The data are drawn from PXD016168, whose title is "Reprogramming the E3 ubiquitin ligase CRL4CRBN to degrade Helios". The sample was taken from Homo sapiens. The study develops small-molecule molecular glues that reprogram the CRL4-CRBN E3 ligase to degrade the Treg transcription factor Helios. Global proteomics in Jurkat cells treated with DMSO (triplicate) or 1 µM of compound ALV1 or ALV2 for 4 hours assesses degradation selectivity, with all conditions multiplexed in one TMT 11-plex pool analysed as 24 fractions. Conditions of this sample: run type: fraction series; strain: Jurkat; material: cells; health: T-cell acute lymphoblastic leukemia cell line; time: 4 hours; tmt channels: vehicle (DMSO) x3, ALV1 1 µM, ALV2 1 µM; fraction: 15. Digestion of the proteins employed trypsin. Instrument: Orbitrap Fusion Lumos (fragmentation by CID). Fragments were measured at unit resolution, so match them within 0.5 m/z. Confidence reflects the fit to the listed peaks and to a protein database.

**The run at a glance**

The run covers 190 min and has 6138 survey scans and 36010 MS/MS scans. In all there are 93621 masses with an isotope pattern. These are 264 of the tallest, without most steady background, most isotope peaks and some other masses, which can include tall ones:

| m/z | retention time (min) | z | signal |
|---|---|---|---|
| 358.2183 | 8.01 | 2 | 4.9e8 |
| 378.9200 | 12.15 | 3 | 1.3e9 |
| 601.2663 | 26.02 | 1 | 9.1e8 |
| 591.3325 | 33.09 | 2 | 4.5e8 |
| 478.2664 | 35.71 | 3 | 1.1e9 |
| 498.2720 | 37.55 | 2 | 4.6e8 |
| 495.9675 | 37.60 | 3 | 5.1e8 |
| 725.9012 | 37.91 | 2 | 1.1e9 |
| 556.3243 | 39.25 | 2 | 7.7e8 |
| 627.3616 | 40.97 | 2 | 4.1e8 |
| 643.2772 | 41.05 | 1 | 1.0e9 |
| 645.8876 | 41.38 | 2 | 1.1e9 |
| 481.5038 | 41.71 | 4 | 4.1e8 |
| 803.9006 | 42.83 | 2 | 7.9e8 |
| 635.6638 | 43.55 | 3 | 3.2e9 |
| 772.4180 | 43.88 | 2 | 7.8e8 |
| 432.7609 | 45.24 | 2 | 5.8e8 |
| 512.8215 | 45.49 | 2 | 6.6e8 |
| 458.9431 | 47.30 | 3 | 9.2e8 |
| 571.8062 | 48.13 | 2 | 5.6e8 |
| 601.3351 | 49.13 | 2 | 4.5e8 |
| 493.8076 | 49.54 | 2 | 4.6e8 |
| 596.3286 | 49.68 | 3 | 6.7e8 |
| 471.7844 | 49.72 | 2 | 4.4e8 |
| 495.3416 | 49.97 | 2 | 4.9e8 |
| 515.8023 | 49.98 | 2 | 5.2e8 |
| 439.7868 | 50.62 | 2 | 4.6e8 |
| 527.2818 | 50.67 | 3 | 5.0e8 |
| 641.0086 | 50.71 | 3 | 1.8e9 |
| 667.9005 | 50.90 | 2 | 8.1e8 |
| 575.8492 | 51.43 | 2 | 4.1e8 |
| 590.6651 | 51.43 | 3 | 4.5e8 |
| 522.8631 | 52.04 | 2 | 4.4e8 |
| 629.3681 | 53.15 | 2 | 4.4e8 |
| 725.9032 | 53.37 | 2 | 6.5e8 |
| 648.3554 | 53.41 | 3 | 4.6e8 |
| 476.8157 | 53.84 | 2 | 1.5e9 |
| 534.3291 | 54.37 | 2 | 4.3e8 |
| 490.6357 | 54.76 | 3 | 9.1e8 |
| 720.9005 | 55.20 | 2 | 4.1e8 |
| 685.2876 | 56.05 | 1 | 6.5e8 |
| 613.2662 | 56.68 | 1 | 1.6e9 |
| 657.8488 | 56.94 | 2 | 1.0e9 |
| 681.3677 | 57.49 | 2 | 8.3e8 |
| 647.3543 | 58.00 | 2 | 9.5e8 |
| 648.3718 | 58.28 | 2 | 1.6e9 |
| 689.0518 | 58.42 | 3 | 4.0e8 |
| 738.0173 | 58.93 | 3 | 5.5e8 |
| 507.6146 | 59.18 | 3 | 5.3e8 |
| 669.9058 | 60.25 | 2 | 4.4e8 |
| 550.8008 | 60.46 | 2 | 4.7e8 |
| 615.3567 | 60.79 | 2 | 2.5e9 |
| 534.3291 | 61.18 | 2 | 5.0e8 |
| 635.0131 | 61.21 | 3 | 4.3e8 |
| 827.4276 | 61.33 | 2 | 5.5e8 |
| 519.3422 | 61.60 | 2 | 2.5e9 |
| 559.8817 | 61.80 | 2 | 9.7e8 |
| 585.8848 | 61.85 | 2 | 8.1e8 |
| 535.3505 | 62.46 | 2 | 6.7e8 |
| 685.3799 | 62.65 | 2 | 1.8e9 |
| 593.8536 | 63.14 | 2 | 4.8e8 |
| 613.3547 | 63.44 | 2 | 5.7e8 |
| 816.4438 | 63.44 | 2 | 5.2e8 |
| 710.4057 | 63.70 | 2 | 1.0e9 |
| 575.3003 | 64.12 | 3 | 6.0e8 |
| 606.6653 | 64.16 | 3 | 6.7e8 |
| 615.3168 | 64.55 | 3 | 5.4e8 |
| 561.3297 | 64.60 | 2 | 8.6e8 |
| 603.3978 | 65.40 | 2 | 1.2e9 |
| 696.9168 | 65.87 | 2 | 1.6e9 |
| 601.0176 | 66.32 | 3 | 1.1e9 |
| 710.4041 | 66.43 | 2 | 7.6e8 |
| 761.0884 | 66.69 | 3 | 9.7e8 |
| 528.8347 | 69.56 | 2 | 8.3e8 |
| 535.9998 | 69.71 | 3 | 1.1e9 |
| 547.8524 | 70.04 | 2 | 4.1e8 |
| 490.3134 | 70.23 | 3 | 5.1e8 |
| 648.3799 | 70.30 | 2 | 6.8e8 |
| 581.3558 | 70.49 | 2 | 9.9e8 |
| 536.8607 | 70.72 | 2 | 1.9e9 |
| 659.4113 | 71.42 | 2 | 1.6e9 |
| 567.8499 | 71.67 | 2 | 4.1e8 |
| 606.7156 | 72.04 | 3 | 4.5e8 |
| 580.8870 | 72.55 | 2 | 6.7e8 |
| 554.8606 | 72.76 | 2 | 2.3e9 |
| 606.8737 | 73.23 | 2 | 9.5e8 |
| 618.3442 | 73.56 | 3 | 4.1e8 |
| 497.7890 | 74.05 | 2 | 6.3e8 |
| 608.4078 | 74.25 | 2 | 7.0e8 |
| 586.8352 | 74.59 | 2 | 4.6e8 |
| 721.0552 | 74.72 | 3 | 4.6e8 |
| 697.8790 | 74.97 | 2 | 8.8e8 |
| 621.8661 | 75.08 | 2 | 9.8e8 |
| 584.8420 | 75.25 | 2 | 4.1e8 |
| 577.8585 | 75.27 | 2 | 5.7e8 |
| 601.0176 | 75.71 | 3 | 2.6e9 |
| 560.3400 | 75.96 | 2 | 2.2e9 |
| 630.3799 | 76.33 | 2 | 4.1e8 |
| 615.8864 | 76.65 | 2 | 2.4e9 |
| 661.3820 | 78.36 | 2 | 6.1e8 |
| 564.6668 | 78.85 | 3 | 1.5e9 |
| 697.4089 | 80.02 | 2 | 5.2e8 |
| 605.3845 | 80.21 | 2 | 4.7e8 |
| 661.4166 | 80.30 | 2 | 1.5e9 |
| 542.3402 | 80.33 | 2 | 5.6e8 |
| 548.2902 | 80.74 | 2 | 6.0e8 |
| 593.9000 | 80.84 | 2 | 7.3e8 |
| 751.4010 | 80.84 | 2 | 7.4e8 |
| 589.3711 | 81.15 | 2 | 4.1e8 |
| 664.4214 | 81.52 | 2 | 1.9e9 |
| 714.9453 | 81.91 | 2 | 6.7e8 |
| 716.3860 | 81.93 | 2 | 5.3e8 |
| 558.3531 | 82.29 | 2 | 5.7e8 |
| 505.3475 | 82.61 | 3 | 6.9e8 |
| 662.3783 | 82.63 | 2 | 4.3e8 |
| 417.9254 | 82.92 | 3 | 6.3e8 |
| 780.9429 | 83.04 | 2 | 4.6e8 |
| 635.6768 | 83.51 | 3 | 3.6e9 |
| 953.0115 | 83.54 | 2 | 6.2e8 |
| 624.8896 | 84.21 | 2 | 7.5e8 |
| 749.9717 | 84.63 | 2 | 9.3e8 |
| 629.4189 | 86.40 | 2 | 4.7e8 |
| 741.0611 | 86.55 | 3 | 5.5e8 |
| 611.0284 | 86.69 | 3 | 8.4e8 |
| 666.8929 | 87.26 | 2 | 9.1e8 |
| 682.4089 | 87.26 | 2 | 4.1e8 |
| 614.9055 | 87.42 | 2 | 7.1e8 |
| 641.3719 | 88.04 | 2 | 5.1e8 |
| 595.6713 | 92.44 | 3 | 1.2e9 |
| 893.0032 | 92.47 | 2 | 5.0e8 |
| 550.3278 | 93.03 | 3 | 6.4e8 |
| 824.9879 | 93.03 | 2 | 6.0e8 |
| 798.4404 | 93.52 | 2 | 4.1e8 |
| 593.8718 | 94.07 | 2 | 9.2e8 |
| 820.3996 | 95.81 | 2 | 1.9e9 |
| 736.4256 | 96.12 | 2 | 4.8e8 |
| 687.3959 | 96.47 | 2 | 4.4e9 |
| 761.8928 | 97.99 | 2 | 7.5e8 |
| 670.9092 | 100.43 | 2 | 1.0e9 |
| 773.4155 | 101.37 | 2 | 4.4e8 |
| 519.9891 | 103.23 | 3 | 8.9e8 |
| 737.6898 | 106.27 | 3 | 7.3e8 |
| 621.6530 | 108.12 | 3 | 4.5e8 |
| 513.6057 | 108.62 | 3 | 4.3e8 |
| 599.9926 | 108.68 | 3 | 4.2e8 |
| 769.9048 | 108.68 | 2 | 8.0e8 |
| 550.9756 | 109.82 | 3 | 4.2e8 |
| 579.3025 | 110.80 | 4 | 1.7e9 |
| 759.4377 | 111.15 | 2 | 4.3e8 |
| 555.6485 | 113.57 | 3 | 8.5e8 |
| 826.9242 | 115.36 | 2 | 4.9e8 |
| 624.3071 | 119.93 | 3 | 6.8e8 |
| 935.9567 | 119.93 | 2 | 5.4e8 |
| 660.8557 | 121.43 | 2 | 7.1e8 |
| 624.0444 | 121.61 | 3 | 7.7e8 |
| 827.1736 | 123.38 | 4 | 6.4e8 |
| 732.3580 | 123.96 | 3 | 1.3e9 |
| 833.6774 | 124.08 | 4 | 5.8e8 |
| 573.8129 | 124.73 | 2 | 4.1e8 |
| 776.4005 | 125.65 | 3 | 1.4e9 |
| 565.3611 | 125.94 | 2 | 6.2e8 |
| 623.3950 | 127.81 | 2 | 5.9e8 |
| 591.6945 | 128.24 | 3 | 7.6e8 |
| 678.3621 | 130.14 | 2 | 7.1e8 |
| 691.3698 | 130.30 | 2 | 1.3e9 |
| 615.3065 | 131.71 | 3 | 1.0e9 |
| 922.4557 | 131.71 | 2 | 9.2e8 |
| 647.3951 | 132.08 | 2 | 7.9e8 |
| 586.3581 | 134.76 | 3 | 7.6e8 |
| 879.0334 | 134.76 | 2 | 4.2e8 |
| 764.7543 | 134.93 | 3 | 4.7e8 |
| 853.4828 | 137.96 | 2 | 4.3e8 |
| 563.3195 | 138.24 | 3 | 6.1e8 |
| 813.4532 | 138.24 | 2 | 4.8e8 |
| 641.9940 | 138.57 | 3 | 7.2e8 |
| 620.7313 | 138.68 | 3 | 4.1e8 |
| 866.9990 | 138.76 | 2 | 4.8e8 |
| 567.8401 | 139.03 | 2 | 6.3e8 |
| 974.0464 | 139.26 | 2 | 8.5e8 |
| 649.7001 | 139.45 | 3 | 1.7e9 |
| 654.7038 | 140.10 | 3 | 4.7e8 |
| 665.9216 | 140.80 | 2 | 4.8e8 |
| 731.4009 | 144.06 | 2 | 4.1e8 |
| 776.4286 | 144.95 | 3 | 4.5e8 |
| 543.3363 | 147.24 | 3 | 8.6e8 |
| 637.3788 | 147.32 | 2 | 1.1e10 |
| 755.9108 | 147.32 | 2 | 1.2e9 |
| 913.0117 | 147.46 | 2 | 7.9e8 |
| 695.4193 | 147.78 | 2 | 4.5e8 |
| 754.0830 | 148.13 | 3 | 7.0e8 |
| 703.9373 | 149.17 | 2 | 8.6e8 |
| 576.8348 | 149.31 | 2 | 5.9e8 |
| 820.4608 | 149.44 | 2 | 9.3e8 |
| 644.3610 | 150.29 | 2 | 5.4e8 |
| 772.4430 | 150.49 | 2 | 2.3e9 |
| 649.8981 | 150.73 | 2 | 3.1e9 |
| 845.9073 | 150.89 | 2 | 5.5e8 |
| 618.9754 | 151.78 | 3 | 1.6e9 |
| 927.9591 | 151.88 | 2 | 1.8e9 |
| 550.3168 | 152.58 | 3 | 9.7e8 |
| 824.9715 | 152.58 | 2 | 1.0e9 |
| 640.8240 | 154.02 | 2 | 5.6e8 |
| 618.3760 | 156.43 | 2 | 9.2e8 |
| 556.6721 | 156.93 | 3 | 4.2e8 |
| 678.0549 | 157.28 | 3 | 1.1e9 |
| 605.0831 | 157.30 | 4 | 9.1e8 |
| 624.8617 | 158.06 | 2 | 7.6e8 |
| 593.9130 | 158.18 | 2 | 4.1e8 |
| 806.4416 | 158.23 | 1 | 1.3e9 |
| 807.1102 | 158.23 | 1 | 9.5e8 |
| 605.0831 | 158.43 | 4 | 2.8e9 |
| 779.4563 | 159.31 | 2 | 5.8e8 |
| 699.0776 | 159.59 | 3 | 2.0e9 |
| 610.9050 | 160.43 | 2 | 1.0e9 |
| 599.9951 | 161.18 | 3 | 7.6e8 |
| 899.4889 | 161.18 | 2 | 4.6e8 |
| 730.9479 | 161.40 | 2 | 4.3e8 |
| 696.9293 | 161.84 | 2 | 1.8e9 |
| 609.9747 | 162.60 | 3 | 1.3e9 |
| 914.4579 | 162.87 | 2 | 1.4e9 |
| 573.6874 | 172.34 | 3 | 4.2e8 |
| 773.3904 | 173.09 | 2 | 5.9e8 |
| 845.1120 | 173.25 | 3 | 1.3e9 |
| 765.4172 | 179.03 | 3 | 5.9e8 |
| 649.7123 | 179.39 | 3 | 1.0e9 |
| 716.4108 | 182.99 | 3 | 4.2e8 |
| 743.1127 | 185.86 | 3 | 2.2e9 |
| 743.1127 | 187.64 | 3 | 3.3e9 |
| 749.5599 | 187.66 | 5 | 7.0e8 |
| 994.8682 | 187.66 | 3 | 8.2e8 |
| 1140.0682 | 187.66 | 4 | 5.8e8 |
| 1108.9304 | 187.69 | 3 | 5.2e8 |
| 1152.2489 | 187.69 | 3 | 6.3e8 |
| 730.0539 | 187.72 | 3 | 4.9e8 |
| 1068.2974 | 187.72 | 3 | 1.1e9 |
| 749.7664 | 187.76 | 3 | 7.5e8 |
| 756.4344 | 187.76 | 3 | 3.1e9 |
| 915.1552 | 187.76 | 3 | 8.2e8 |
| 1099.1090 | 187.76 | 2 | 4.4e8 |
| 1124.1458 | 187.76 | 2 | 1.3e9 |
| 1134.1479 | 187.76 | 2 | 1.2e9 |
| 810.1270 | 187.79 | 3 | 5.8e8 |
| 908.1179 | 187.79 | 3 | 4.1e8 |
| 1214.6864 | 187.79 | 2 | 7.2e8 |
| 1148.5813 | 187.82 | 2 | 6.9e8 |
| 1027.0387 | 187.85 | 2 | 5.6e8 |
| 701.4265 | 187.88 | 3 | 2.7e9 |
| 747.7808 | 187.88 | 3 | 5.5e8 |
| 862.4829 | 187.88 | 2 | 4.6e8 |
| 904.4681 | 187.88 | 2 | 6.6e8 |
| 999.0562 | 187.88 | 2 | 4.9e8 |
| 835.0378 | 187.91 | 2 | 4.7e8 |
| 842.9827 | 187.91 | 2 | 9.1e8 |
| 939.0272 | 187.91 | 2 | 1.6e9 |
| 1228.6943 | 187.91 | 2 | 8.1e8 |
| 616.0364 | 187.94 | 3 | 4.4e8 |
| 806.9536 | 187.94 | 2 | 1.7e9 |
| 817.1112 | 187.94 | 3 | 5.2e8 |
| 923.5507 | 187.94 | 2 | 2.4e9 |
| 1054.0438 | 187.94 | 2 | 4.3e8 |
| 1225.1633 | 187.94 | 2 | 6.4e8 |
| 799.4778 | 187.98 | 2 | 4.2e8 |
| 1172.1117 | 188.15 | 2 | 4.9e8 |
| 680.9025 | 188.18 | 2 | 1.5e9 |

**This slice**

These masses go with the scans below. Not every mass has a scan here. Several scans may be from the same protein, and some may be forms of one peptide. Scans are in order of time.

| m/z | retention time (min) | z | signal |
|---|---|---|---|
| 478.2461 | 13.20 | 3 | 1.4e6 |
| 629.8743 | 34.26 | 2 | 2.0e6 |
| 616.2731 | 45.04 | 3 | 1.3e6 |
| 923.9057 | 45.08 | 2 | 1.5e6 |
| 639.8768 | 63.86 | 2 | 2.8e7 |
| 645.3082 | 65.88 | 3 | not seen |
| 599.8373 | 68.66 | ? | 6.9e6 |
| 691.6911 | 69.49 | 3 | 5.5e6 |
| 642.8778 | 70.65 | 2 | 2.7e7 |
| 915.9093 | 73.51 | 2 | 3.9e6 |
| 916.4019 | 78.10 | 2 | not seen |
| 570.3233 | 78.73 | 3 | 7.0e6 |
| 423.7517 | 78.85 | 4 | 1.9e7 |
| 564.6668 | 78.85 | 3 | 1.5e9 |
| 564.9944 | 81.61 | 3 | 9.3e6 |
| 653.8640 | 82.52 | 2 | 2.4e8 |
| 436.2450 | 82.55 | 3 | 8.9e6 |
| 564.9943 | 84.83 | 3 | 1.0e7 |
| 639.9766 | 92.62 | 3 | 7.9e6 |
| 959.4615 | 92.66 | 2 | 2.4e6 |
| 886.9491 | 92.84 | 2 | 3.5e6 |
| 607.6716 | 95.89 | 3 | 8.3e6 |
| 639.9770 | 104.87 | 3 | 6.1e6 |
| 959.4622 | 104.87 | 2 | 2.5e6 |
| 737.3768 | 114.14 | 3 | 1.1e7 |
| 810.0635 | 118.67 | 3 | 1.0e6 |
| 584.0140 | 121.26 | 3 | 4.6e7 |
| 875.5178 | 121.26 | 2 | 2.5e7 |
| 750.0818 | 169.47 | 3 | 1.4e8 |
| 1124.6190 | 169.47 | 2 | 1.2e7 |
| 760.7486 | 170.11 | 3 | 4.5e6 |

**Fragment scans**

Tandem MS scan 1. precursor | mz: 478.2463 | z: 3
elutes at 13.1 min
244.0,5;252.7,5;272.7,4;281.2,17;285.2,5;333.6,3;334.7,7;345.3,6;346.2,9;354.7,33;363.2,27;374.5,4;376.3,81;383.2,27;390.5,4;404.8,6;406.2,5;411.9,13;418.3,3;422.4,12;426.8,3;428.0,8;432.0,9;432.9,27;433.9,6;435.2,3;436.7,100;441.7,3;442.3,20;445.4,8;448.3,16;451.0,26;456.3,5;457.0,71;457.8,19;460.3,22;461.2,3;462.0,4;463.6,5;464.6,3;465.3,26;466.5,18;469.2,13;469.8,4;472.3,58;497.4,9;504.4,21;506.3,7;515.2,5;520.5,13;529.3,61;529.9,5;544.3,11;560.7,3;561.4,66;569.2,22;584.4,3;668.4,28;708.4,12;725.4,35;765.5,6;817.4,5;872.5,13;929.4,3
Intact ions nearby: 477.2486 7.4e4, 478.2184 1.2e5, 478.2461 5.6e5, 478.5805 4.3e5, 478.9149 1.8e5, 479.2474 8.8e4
Candidate: (tmt)-N(-nh3)RGAGGFGGGGGTR
How sure: likely, 70%
Close rivals: none of these (unlikely, 30%)
From: THO complex subunit 4 (ALYREF, Q86V81), if the peptide is right
Peak assignments:
252.7,y6++
281.2,y7++
334.7,b5++
354.7,y8++
363.2,b6++
383.2,y9++
411.9,y10++
436.7,b7++
465.3,b8++ or b2-H2O
472.3,precursor-H2O+++
504.4,y6
561.4,y7
668.4,b5
708.4,y8
725.4,b6
765.5,y9
872.5,b7
929.4,b8

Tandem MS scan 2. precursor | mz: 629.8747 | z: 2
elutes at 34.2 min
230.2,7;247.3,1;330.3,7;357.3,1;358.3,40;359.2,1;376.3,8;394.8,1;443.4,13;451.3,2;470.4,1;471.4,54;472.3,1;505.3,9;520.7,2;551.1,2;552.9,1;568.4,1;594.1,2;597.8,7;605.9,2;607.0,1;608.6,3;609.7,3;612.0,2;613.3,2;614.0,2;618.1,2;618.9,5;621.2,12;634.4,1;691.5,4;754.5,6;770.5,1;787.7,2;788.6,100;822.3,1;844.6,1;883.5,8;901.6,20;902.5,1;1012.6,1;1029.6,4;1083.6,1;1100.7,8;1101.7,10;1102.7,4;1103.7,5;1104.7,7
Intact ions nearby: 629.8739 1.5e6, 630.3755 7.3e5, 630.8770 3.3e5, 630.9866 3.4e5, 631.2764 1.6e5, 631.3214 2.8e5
Candidate: (tmt)-QIPGEEK(tmt)
How sure: confident, 99%
From: Bromodomain-containing protein 7 (BRD7, Q9NPI1)
Peak assignments:
330.3,a1
358.3,b1
359.2,b1 13C
376.3,y1
443.4,a2
471.4,b2
472.3,b2 13C
505.3,y2
621.2,precursor-H2O++
634.4,y3
691.5,y4
754.5,b5
788.6,y5
901.6,y6
902.5,y6 13C

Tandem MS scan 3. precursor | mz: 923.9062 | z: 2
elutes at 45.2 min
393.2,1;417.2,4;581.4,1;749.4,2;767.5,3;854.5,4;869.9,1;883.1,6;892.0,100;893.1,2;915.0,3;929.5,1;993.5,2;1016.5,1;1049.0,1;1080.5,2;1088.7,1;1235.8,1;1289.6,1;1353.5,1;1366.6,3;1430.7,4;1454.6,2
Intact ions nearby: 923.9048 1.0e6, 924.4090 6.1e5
Candidate: (tmt)-YTSWSPM(ox)GC(cam)DANGR
How sure: probable, 90%
From: General transcription factor 3C polypeptide 4 (GTF3C4, Q9UKN8)
Peak assignments:
417.2,y4
581.4,b3
767.5,b4
854.5,b5
915.0,precursor-H2O++
993.5,y9
1430.7,b10

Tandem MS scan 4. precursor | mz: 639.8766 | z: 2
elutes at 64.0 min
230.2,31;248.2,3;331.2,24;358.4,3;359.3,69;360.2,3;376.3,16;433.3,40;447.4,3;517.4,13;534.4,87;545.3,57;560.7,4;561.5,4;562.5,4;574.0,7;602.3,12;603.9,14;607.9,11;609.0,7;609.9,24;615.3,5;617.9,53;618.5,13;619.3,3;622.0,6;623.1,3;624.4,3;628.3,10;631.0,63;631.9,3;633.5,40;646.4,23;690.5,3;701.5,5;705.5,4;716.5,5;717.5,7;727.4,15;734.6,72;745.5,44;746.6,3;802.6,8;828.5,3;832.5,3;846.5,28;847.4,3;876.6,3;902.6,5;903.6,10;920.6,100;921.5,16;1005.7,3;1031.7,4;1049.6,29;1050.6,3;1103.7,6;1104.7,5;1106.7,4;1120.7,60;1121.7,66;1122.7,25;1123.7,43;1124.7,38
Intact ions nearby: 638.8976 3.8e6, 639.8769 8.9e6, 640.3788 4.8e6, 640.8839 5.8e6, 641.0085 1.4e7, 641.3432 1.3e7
Candidate: (tmt)-EWTVTGK(tmt)
How sure: confident, 99%
From: Spermatogenesis-associated serine-rich protein 2 (SPATS2, Q86XZ4)
Peak assignments:
331.2,a1
358.4,y1-H2O
359.3,b1
360.2,b1 13C
376.3,y1
433.3,y2
517.4,a2 or y3-NH3
534.4,y3
545.3,b2
618.5,a3
628.3,b3-H2O
631.0,precursor-H2O++
633.5,y4
646.4,b3
716.5,y5-H2O
727.4,b4-H2O
734.6,y5
745.5,b4
746.6,b4 13C
828.5,b5-H2O
846.5,b5
847.4,b5 13C
902.6,y6-H2O
903.6,b6
920.6,y6
921.5,y6 13C

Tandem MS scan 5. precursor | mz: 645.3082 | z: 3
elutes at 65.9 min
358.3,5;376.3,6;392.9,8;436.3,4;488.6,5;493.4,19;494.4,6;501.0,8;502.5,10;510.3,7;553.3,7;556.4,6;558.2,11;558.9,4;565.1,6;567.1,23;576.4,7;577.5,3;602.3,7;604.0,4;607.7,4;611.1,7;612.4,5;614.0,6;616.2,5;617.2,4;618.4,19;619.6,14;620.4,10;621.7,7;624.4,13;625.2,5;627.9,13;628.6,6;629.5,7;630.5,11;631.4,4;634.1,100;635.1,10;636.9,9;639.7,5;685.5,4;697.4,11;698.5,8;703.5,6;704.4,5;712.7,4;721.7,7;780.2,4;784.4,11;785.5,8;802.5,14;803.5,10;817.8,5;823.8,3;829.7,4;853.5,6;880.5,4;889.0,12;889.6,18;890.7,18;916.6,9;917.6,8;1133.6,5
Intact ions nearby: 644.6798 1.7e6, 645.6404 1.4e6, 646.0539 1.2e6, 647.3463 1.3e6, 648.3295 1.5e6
Candidate: (tmt)-QPFTVNSM(ox)SGFGM(ox)NR
How sure: confident, 99%
From: CCR4-NOT transcription complex subunit 2 (CNOT2, Q9NZN8)
Peak assignments:
358.3,b1
392.9,y7++
436.3,y3
493.4,y4 or b7-H2O++
502.5,b7++
567.1,y10++ or b8-H2O++
685.5,b4-H2O
697.4,y6
703.5,b4
784.4,y7
802.5,b5
880.5,b14++
916.6,b6

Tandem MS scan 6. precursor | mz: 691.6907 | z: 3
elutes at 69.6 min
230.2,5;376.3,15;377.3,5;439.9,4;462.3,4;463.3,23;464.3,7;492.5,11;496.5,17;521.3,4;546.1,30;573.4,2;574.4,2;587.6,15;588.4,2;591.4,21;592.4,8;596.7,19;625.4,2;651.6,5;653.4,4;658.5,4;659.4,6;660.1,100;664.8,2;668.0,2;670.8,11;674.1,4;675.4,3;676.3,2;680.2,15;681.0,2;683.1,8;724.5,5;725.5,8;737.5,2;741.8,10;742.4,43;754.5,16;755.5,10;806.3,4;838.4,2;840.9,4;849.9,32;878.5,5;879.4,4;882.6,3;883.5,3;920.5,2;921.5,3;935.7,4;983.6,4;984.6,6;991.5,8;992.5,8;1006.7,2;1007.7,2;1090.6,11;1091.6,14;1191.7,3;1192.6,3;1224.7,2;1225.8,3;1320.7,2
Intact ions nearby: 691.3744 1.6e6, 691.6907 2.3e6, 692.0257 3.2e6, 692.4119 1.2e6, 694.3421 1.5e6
Candidate: (tmt)-M(ox)EGEDALVTQYQSK(tmt)
How sure: confident, 99%
From: Rab11 family-interacting protein 1 (RAB11FIP1, Q6WKZ4)
Peak assignments:
376.3,y1
463.3,y2
464.3,y2 13C
492.5,y6++
496.5,b7++
546.1,b8++
573.4,y3-H2O
574.4,y3-NH3
587.6,b9-H2O++
591.4,y3
592.4,y3 13C
596.7,b9++
660.1,b10++
737.5,y4-NH3
741.8,b11++
754.5,y4
878.5,b6
882.6,y5
983.6,y6
991.5,b7
1090.6,b8
1191.7,b9

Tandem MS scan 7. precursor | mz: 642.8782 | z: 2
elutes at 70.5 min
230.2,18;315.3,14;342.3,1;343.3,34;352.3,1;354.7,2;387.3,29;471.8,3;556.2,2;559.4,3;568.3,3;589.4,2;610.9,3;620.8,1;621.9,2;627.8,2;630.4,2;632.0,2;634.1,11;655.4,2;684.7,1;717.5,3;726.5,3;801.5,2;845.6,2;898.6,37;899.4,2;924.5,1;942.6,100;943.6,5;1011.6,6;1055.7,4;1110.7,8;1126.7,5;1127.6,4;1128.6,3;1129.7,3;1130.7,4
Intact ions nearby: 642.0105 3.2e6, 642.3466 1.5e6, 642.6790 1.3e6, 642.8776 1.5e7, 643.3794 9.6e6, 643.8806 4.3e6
Candidate: (tmt)-LPQSAGDLVR
How sure: confident, 99%
From: Protein N-terminal asparagine amidohydrolase (NTAN1, Q96AB6)
Peak assignments:
315.3,a1
343.3,b1
387.3,y3
471.8,y9++
559.4,y5
568.3,b3
634.1,precursor-H2O++
655.4,b4
717.5,y7
726.5,b5
898.6,b7
899.4,b7 13C
924.5,y9-H2O
942.6,y9
943.6,y9 13C
1011.6,b8
1110.7,b9

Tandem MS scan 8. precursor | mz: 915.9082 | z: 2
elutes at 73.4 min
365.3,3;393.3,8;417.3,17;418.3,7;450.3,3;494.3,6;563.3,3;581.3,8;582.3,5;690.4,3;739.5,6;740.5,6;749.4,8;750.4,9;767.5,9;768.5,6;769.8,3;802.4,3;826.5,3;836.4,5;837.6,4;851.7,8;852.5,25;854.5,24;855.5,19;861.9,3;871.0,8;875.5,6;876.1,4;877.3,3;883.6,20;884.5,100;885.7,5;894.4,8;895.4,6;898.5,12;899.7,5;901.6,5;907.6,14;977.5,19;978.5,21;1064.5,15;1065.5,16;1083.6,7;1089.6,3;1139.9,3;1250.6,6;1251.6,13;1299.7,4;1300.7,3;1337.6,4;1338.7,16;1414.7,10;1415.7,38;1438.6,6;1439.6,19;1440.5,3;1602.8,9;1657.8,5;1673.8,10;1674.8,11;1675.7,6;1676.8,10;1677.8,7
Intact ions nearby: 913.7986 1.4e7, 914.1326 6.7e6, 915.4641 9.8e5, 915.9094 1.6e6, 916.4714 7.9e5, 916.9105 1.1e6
Relative to scan 3, the neutral mass is about 16.00 Da lighter. Shared peaks include scan 3's b3, b4, b5 and y4. Moved by the same mass: that scan's b10 to 1414.7, y9 to 977.5.
Candidate: (tmt)-YTSWSPMGC(cam)DANGR
How sure: confident, 99%
From: General transcription factor 3C polypeptide 4 (GTF3C4, Q9UKN8)
Peak assignments:
365.3,a1
393.3,b1
417.3,y4
494.3,b2
563.3,b3-H2O
581.3,b3
739.5,a4
750.4,b4-NH3
767.5,b4
768.5,b4 13C
826.5,a5
836.4,b5-H2O
854.5,b5
977.5,y9
1064.5,y10 or b7-H2O
1250.6,y11
1299.7,b9
1300.7,b9 13C
1337.6,y12
1414.7,b10
1438.6,y13

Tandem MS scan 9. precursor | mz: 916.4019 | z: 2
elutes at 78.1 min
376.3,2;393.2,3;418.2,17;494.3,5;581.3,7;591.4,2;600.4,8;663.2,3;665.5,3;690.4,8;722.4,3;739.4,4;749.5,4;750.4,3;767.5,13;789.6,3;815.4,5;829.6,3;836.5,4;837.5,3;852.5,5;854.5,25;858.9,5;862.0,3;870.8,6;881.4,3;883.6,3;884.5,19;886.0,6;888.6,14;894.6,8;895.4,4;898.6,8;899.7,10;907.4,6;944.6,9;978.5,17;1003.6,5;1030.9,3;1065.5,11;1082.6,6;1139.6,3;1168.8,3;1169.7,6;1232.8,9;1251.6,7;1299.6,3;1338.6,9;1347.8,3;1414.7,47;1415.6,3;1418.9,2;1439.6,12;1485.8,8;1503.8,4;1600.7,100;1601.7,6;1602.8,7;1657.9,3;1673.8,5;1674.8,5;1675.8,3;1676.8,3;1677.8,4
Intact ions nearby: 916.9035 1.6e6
Compared with scan 8, the neutral mass is about 0.99 Da heavier. The peaks in common include scan 8's b1, b2, b3, b4, b5, b9 and b10.
Candidate: (tmt)-YTSWSPMGC(cam)DAN(deam)GR
How sure: confident, 98%
From: General transcription factor 3C polypeptide 4 (GTF3C4, Q9UKN8)
Peak assignments:
393.2,b1
418.2,y4
494.3,b2
581.3,b3
739.4,a4
749.5,b4-H2O
767.5,b4
836.5,b5-H2O
854.5,b5
881.4,y8
907.4,precursor-H2O++
978.5,y9
1065.5,y10
1082.6,b7
1139.6,b8
1251.6,y11
1299.6,b9
1338.6,y12
1414.7,b10
1415.6,b10 13C
1439.6,y13
1485.8,b11
1600.7,b12
1601.7,b12 13C

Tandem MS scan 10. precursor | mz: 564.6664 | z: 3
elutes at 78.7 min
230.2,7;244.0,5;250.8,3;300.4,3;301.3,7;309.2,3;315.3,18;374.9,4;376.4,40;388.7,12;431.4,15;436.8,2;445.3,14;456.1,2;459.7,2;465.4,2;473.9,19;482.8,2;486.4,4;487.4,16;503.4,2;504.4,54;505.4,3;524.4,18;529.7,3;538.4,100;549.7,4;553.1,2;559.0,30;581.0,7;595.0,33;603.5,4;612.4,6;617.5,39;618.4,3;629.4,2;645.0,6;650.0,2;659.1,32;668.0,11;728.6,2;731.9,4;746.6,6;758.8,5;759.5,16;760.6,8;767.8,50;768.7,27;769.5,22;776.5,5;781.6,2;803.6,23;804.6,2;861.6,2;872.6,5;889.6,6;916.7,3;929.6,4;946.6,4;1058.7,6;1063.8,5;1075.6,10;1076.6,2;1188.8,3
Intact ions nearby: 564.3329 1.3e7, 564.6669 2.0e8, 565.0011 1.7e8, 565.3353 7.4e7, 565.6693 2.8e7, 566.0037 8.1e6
Candidate: (tmt)-RNEFLGELQK(tmt)
How sure: confident, 99%
From: Septin-6 (SEPTIN6, Q14141) (or a close relative)
Peak assignments:
250.8,b2++
309.2,y3++
315.3,b3++
376.4,y1
388.7,b4++
445.3,b5++
473.9,b6++
486.4,y2-H2O
487.4,y2-NH3
504.4,y2
505.4,y2 13C
538.4,b7++
559.0,precursor-H2O+++
595.0,b8++
612.4,b3-NH3
617.5,y3
618.4,y3 13C
629.4,b3
645.0,y9-H2O++
659.1,b9++
746.6,y4
759.5,b4-NH3
760.6,b4-NH3 13C
776.5,b4
803.6,y5
804.6,y5 13C
872.6,b5-NH3
889.6,b5
916.7,y6
929.6,b6-NH3
946.6,b6
1063.8,y7
1075.6,b7
1076.6,b7 13C
1188.8,b8

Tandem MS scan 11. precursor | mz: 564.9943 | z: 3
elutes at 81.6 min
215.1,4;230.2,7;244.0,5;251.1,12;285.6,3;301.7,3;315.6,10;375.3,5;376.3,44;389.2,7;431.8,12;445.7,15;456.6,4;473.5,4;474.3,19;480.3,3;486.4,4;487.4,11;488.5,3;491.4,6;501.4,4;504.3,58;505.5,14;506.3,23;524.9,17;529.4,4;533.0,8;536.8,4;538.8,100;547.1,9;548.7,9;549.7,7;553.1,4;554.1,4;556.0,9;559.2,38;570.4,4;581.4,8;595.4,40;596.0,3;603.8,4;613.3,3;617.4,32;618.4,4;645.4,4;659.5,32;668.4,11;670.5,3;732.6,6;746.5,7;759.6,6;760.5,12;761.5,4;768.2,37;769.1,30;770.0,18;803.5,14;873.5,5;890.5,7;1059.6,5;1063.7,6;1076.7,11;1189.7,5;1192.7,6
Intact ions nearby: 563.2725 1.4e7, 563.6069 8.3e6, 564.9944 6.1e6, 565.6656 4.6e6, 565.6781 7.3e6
Compared with scan 10, this peptide measures about 0.98 Da heavier. Shared peaks include scan 10's b8++, b9++, y1, y2, y3, y4, y5 and y7.
Candidate: (tmt)-RN(deam)EFLGELQK(tmt)
How sure: confident, 99%
From: Septin-6 (SEPTIN6, Q14141) (or a close relative)
Peak assignments:
251.1,b2++
315.6,b3++
376.3,y1
445.7,b5++
474.3,b6++
486.4,y2-H2O
487.4,y2-NH3
488.5,y2-NH3 13C
501.4,b2
504.3,y2
505.5,y2 13C
538.8,b7++
559.2,precursor-H2O+++
595.4,b8++
613.3,b3-NH3
617.4,y3
618.4,y3 13C
659.5,b9++
746.5,y4
803.5,y5
890.5,b5
1063.7,y7
1076.7,b7
1189.7,b8
1192.7,y8

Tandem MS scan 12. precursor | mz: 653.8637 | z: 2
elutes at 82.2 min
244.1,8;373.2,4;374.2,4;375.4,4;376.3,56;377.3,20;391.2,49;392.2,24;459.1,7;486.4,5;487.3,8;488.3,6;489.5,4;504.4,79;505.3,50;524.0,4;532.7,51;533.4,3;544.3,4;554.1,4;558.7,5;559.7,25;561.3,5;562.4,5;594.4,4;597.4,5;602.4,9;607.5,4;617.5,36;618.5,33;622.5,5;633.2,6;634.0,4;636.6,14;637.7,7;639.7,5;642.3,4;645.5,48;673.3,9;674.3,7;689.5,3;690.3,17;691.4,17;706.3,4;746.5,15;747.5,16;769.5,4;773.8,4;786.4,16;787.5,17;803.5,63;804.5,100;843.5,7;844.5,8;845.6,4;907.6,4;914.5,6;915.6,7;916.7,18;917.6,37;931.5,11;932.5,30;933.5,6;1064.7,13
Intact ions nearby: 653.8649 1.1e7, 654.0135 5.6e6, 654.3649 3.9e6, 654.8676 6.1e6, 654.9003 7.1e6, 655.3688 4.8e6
Against scan 10, this peptide measures about 385.26 Da lighter. The peaks in common include that scan's y1, y2, y3, y4, y5 and y6. Moved by the same mass: scan 10's b3 to 244.1 (b2 here), b4 to 391.2 (b3 here), b6 to 561.3 (b5 here), b7 to 690.3 (b6 here).
Candidate: NEFLGELQK(tmt)
How sure: confident, 99%
From: Septin-6 (SEPTIN6, Q14141) (or a close relative)
Peak assignments:
244.1,b2
373.2,b3-H2O
374.2,b3-NH3
376.3,y1
377.3,y1 13C
391.2,b3
504.4,y2
532.7,y7++
544.3,b5-NH3
561.3,b5
617.5,y3
673.3,b6-NH3
690.3,b6
746.5,y4
786.4,b7-NH3
803.5,y5
914.5,b8-NH3
916.7,y6
931.5,b8

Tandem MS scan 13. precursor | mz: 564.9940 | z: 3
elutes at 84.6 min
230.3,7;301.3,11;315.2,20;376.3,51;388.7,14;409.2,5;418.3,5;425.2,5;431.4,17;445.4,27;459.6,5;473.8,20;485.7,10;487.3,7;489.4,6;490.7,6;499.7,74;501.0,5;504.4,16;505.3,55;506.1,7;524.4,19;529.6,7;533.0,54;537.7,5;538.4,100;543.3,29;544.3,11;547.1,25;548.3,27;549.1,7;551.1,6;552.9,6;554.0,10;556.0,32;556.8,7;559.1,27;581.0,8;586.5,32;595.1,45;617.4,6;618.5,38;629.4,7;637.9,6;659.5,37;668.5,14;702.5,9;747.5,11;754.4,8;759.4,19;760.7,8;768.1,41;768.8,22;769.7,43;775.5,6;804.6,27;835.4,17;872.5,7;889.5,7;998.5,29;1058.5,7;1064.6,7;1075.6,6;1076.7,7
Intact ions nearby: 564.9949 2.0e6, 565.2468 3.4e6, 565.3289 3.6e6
The same precursor as scan 11, but 3 min later. A modification may sit on another residue here, which would move the fragments between the two sites. Shared peaks include scan 11's b3++, b5++, b7++, b8++, b9++ and y1.
Candidate: (tmt)-RNEFLGELQ(deam)K(tmt)
How sure: confident, 99%
From: Septin-6 (SEPTIN6, Q14141) (or a close relative)
Peak assignments:
315.2,b3++
376.3,y1
388.7,b4++
445.4,b5++
459.6,y6++
473.8,b6++
487.3,y2-H2O
505.3,y2
533.0,y7++
538.4,b7++
559.1,precursor-H2O+++
595.1,b8++
618.5,y3
629.4,b3
659.5,b9++
747.5,y4
759.4,b4-NH3
804.6,y5
872.5,b5-NH3
889.5,b5
1058.5,b7-NH3
1064.6,y7
1075.6,b7

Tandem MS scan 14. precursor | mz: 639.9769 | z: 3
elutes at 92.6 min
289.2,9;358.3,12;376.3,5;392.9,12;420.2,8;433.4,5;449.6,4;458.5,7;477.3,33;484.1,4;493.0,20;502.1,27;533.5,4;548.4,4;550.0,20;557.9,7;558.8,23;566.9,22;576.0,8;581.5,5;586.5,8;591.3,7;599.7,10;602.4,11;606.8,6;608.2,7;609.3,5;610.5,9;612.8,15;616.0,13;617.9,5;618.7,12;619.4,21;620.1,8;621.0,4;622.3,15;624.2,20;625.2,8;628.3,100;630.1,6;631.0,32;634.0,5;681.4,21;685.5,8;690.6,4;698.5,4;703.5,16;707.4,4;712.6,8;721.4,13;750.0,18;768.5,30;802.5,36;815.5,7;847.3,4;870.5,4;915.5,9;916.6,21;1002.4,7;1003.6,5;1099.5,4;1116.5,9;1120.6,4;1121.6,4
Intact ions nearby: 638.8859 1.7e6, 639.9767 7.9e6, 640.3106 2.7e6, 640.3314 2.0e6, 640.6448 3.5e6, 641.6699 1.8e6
Against scan 5, the neutral mass is about 15.99 Da lighter. The peaks in common include scan 5's b1, b4, b5 and b6. Moved by the same mass: scan 5's y3 to 420.2, y6 to 681.4, y7 to 768.5.
Candidate: (tmt)-QPFTVNSM(ox)SGFGMNR
How sure: confident, 99%
From: CCR4-NOT transcription complex subunit 2 (CNOT2, Q9NZN8)
Peak assignments:
289.2,y2
358.3,b1
420.2,y3
458.5,y8++
477.3,y4
502.1,y9++ or b7++
550.0,y10-H2O++
558.8,y10++
566.9,b8-H2O++
576.0,b8++
602.4,b3
610.5,b9-H2O++
619.4,b9++
624.2,y5
625.2,y5 13C
681.4,y6
685.5,b4-H2O
703.5,b4
721.4,b11++
750.0,b12++
768.5,y7
802.5,b5
815.5,b13++
915.5,y8
916.6,b6
1002.4,y9
1099.5,y10-NH3
1116.5,y10

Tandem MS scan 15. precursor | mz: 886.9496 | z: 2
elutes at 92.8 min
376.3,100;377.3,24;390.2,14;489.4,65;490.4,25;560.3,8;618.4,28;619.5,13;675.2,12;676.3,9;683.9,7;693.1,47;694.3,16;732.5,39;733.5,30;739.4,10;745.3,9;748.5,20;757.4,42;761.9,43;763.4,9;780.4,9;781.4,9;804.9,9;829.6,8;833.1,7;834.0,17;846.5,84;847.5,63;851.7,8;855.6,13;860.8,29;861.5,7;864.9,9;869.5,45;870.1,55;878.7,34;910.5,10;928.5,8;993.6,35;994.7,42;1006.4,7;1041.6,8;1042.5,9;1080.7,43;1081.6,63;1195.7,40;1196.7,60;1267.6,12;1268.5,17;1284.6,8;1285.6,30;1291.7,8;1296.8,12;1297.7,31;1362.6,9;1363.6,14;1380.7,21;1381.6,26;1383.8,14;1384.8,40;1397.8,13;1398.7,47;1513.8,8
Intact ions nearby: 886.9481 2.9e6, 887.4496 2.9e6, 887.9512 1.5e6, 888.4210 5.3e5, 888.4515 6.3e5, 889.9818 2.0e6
Candidate: FLESTDSFNNELK(tmt)
How sure: confident, 99%
From: SWI/SNF-related matrix-associated actin-dependent regulator of chromatin subfamily E member 1 (SMARCE1, Q969G3)
Peak assignments:
376.3,y1
377.3,y1 13C
390.2,b3
489.4,y2
490.4,y2 13C
560.3,b5-H2O
618.4,y3
619.5,y3 13C
732.5,y4
757.4,y11++
780.4,b7
829.6,y5-NH3
846.5,y5
993.6,y6
1041.6,b9
1080.7,y7
1195.7,y8
1267.6,b11-NH3
1284.6,b11
1296.8,y9
1380.7,b12-NH3
1383.8,y10
1397.8,b12

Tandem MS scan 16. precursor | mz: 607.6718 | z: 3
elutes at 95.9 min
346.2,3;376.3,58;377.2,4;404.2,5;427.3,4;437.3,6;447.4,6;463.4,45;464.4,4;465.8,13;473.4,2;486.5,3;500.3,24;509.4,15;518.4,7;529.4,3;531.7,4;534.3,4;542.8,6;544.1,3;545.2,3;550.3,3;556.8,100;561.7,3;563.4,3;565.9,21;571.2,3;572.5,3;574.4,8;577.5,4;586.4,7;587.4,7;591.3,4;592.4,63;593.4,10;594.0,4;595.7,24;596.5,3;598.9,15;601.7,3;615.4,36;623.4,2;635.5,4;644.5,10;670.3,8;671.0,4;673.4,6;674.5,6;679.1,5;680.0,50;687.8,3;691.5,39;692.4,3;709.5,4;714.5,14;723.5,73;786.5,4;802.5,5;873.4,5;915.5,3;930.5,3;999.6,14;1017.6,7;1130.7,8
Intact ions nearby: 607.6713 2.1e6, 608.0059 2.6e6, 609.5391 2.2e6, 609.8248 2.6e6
Candidate: (tmt)-DLESQAGSLVESK(tmt)
How sure: confident, 99%
From: Rab11 family-interacting protein 1 (RAB11FIP1, Q6WKZ4)
Peak assignments:
376.3,y1
377.2,y1 13C
463.4,y2
464.4,y2 13C
465.8,b7++
500.3,b8-H2O++
509.4,b8++
556.8,b9-H2O++
592.4,y3
593.4,y3 13C
615.4,b10++
680.0,b11++
691.5,y4
692.4,y4 13C
714.5,b12-H2O++
723.5,b12++
802.5,b5
873.4,b6
930.5,b7
999.6,b8-H2O
1017.6,b8
1130.7,b9

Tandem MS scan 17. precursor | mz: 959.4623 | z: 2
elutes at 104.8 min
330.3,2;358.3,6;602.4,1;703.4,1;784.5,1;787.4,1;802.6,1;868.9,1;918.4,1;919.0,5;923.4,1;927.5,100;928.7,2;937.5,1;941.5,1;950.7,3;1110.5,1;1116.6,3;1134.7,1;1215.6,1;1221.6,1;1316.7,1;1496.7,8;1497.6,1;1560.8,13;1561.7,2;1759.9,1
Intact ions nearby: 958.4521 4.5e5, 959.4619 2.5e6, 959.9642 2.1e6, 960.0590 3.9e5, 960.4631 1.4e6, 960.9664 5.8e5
Same neutral mass as scan 14, in a different charge state, but 12 min later. A modification may sit on another residue here, which would move the fragments between the two sites. Recurring here: that scan's b1, b3 and b5.
Candidate: (tmt)-QPFTVNSMSGFGM(ox)NR
How sure: probable, 85%
Close rivals: none of these (unlikely, 15%)
From: CCR4-NOT transcription complex subunit 2 (CNOT2, Q9NZN8)
Peak assignments:
330.3,a1
358.3,b1
602.4,b3
802.6,b5
950.7,precursor-H2O++
1134.7,b8
1221.6,b9
1560.8,y14
1561.7,y14 13C

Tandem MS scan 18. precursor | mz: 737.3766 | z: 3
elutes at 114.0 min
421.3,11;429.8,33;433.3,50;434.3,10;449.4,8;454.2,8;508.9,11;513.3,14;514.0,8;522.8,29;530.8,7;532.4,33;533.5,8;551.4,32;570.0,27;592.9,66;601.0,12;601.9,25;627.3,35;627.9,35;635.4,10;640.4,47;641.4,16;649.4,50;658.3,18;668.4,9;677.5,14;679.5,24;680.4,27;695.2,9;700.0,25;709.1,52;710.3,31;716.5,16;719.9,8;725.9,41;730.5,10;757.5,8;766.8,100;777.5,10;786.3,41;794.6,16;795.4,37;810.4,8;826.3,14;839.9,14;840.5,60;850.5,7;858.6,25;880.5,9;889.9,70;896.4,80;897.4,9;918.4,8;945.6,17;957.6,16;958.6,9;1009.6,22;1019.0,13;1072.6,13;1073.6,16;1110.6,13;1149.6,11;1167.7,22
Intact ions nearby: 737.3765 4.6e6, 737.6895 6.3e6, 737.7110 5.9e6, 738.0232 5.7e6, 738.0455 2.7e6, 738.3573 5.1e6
Candidate: (tmt)-LC(cam)HPC(cam)QIDYDFVGK(tmt)
How sure: confident, 99%
From: Carbohydrate sulfotransferase 12 (CHST12, Q9NRB3)
Peak assignments:
433.3,y2
434.3,y2 13C
449.4,b5++
513.3,b6++
532.4,y3
533.5,y3 13C
570.0,b7++
627.3,b8++
640.4,b3
641.4,b3 13C
679.5,y4
700.0,b9-H2O++
709.1,b9++
757.5,b10-H2O++
766.8,b10++
786.3,y11++
794.6,y5
839.9,b11++
889.9,b12++
918.4,b13++
957.6,y6
958.6,y6 13C
1072.6,y7

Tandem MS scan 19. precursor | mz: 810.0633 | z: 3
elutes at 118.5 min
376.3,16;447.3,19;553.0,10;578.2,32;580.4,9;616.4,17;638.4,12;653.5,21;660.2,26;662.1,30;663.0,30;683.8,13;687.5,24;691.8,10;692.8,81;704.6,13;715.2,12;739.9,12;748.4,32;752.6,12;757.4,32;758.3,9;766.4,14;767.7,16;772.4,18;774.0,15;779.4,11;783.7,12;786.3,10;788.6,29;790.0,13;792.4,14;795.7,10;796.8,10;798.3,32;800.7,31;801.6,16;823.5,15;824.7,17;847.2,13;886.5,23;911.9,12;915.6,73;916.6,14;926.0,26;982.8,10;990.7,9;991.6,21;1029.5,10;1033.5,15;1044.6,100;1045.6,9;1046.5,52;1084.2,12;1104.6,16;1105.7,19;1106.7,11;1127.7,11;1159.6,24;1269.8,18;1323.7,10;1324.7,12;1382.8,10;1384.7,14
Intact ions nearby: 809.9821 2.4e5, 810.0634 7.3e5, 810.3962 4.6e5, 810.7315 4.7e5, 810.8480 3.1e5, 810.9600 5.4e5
Candidate: (tmt)-LC(cam)LALDEPQLC(cam)NGHMGGASR
How sure: confident, 99%
From: DENN domain-containing protein 4B (DENND4B, O75064)
Peak assignments:
447.3,y5
578.2,y6
580.4,y11++
616.4,b3
687.5,b4
692.8,y13++
748.4,y14-H2O++
757.4,y14++
772.4,y8
800.7,b5
801.6,b5 13C
886.5,y9
915.6,b6
916.6,b6 13C
926.0,b14++
991.6,b15++
1044.6,b7
1045.6,b7 13C
1046.5,y10
1084.2,b18++
1127.7,b19++
1159.6,y11
1269.8,b9
1382.8,b10
1384.7,y13

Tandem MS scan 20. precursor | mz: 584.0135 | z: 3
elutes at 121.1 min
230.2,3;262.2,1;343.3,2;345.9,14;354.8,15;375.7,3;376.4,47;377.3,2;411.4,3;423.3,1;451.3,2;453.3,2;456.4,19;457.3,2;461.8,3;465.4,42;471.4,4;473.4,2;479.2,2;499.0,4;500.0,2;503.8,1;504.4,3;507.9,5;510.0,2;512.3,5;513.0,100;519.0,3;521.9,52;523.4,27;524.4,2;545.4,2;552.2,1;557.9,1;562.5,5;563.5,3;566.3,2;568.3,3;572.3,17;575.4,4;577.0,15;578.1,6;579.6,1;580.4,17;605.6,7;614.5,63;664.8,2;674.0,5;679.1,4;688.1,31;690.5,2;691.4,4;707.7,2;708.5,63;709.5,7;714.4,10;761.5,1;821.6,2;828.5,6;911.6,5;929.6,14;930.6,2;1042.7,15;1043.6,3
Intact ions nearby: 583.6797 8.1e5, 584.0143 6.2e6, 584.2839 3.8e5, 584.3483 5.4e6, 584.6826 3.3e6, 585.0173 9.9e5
Candidate: (tmt)-LQSGVNTLQGFK(tmt)
How sure: confident, 99%
From: Bromodomain-containing protein 7 (BRD7, Q9NPI1)
Peak assignments:
343.3,b1
354.8,y4++
376.4,y1
377.3,y1 13C
411.4,y5++
456.4,b7-H2O++
461.8,y6++
465.4,b7++
471.4,b2
513.0,b8-H2O++
519.0,y7++
521.9,b8++
523.4,y2
524.4,y2 13C
562.5,y3-H2O
568.3,y8++
577.0,b9-H2O++
580.4,y3
614.5,b10++
688.1,b11++
690.5,y4-H2O
691.4,y4-NH3
708.5,y4
709.5,y4 13C
714.4,b5
821.6,y5
828.5,b6
911.6,b7-H2O
929.6,b7
930.6,b7 13C
1042.7,b8
1043.6,b8 13C

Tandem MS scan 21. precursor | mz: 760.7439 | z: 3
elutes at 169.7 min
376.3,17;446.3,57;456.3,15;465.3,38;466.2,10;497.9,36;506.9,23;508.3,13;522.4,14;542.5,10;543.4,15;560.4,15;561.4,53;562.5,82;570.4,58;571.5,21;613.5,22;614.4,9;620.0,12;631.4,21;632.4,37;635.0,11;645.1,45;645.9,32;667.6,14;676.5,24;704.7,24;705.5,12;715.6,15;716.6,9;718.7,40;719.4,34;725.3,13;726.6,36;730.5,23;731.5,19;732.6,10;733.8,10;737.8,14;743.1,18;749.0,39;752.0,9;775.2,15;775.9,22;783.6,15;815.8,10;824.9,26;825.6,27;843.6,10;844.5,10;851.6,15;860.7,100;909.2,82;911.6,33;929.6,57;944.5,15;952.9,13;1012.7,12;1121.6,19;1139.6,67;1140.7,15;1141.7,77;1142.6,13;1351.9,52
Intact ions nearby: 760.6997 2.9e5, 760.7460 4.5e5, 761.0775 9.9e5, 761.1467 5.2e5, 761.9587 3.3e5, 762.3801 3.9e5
Candidate: (tmt)-QLAALGQTEPLPAEAPW(diox)AR
How sure: probable, 85%
Close rivals: none of these (unlikely, 15%)
From: Rho guanine nucleotide exchange factor 2 (ARHGEF2, Q92974)
Peak assignments:
446.3,y3-H2O
465.3,y8++
542.5,b3
543.4,y4-H2O
561.4,y4
562.5,b9-H2O++
570.4,y10++
613.5,b4
620.0,b10++
632.4,y5
635.0,y11++
667.6,b11-H2O++
676.5,b11++ or y12-H2O++
725.3,b12++
726.6,b5
783.6,b6
851.6,b15-H2O++
860.7,b15++
909.2,b16++
911.6,b7
929.6,y8
1012.7,b8
1121.6,y10-H2O
1139.6,y10
1140.7,y10 13C
1141.7,b9
1142.6,b9 13C
1351.9,b11

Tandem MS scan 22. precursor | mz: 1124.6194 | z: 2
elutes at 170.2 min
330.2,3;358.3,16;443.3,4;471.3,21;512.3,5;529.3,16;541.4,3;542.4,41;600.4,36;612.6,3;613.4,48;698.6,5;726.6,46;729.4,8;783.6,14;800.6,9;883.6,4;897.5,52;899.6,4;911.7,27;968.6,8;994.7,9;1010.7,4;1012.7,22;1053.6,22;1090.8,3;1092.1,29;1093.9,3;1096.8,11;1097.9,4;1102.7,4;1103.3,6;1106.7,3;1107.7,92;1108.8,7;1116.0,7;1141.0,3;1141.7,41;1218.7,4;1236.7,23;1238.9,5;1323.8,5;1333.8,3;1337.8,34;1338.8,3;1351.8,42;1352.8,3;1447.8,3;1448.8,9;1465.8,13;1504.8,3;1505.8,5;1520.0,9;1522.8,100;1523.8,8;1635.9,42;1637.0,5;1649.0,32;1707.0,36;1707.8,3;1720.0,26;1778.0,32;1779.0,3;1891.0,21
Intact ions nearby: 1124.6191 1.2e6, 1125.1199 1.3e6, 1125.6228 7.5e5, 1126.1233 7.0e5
Relative to scan 21, this peptide measures about 31.99 Da lighter. Recurring here: that scan's b3, b4, b5, b6, b7, b8, b9 and b11. Moved by the same mass: scan 21's y4 to 529.3, y5 to 600.4, y8 to 897.5, y10 to 1107.7.
Candidate: (tmt)-QLAALGQTEPLPAEAPWAR
How sure: confident, 99%
From: Rho guanine nucleotide exchange factor 2 (ARHGEF2, Q92974)
Peak assignments:
330.2,a1
358.3,b1
443.3,a2
471.3,b2
512.3,y4-NH3
529.3,y4
542.4,b3
600.4,y5
613.4,b4
698.6,a5
726.6,b5
729.4,y6
783.6,b6
800.6,y7
883.6,a7
897.5,y8
911.7,b7
994.7,b8-H2O
1010.7,y9
1012.7,b8
1107.7,y10
1108.8,y10 13C
1141.7,b9
1218.7,y11-H2O
1236.7,y11
1238.9,b10
1323.8,a11
1333.8,b11-H2O
1337.8,y12
1338.8,y12 13C
1351.8,b11
1352.8,b11 13C
1447.8,y13-H2O
1448.8,b12
1465.8,y13
1504.8,y14-H2O
1505.8,y14-NH3
1520.0,b13
1522.8,y14
1523.8,y14 13C
1635.9,y15
1637.0,y15 13C
1649.0,b14
1707.0,y16
1720.0,b15
1778.0,y17
1779.0,y17 13C
1891.0,y18

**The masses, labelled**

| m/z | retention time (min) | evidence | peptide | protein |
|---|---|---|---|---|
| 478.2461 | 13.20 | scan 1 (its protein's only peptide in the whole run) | (tmt)-N(-nh3)RGAGGFGGGGGTR (uncertain) | ALYREF, if the peptide is right (rests on one peptide) |
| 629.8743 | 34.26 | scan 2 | (tmt)-QIPGEEK(tmt) | BRD7 |
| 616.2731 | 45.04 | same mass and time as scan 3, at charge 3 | (tmt)-YTSWSPM(ox)GC(cam)DANGR | GTF3C4 |
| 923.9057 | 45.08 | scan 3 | (tmt)-YTSWSPM(ox)GC(cam)DANGR | GTF3C4 |
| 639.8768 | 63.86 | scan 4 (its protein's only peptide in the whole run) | (tmt)-EWTVTGK(tmt) | SPATS2 (rests on one peptide) |
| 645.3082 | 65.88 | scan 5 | (tmt)-QPFTVNSM(ox)SGFGM(ox)NR | CNOT2 |
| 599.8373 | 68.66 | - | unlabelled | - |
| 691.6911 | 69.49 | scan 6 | (tmt)-M(ox)EGEDALVTQYQSK(tmt) | RAB11FIP1 |
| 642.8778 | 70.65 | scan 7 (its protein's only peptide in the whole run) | (tmt)-LPQSAGDLVR | NTAN1 (rests on one peptide) |
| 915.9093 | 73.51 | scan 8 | (tmt)-YTSWSPMGC(cam)DANGR | GTF3C4 |
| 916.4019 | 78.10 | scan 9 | (tmt)-YTSWSPMGC(cam)DAN(deam)GR | GTF3C4 |
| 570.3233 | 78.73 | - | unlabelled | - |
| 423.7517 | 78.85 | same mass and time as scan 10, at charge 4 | (tmt)-RNEFLGELQK(tmt) | SEPTIN6 (or a close relative) |
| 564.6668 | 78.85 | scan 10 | (tmt)-RNEFLGELQK(tmt) | SEPTIN6 (or a close relative) |
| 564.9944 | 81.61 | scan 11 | (tmt)-RN(deam)EFLGELQK(tmt) | SEPTIN6 (or a close relative) |
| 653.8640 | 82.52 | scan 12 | NEFLGELQK(tmt) | SEPTIN6 (or a close relative) |
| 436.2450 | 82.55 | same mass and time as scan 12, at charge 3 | NEFLGELQK(tmt) | SEPTIN6 (or a close relative) |
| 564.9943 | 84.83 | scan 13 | (tmt)-RNEFLGELQ(deam)K(tmt) | SEPTIN6 (or a close relative) |
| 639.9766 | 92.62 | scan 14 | (tmt)-QPFTVNSM(ox)SGFGMNR | CNOT2 |
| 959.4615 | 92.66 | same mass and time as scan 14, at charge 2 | (tmt)-QPFTVNSM(ox)SGFGMNR | CNOT2 |
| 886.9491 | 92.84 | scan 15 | FLESTDSFNNELK(tmt) | SMARCE1 |
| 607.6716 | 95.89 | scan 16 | (tmt)-DLESQAGSLVESK(tmt) | RAB11FIP1 |
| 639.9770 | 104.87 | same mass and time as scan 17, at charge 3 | (tmt)-QPFTVNSMSGFGM(ox)NR | CNOT2 |
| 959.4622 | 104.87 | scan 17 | (tmt)-QPFTVNSMSGFGM(ox)NR | CNOT2 |
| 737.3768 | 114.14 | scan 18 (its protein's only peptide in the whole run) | (tmt)-LC(cam)HPC(cam)QIDYDFVGK(tmt) | CHST12 (rests on one peptide) |
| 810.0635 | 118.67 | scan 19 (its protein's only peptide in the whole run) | (tmt)-LC(cam)LALDEPQLC(cam)NGHMGGASR | DENND4B (rests on one peptide) |
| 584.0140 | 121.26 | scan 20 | (tmt)-LQSGVNTLQGFK(tmt) | BRD7 |
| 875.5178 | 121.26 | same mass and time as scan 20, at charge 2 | (tmt)-LQSGVNTLQGFK(tmt) | BRD7 |
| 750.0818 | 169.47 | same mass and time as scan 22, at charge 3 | (tmt)-QLAALGQTEPLPAEAPWAR | ARHGEF2 |
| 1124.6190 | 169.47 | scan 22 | (tmt)-QLAALGQTEPLPAEAPWAR | ARHGEF2 |
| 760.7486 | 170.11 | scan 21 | (tmt)-QLAALGQTEPLPAEAPW(diox)AR | ARHGEF2 |

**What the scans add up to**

- Scans 2 and 20: 2 peptides of Bromodomain-containing protein 7 (BRD7, Q9NPI1). These scans cover residues 72-78 and 378-389 of its 651 residues.
- Scans 6 and 16: 2 peptides of Rab11 family-interacting protein 1 (RAB11FIP1, Q6WKZ4). These scans cover residues 751-763 and 913-926 of its 1283 residues.
- Scans 10, 11, 12 and 13: 2 peptides of Septin-6 (SEPTIN6, Q14141). These scans cover residues 328-337 of its 434 residues. Each could also come from a close relative.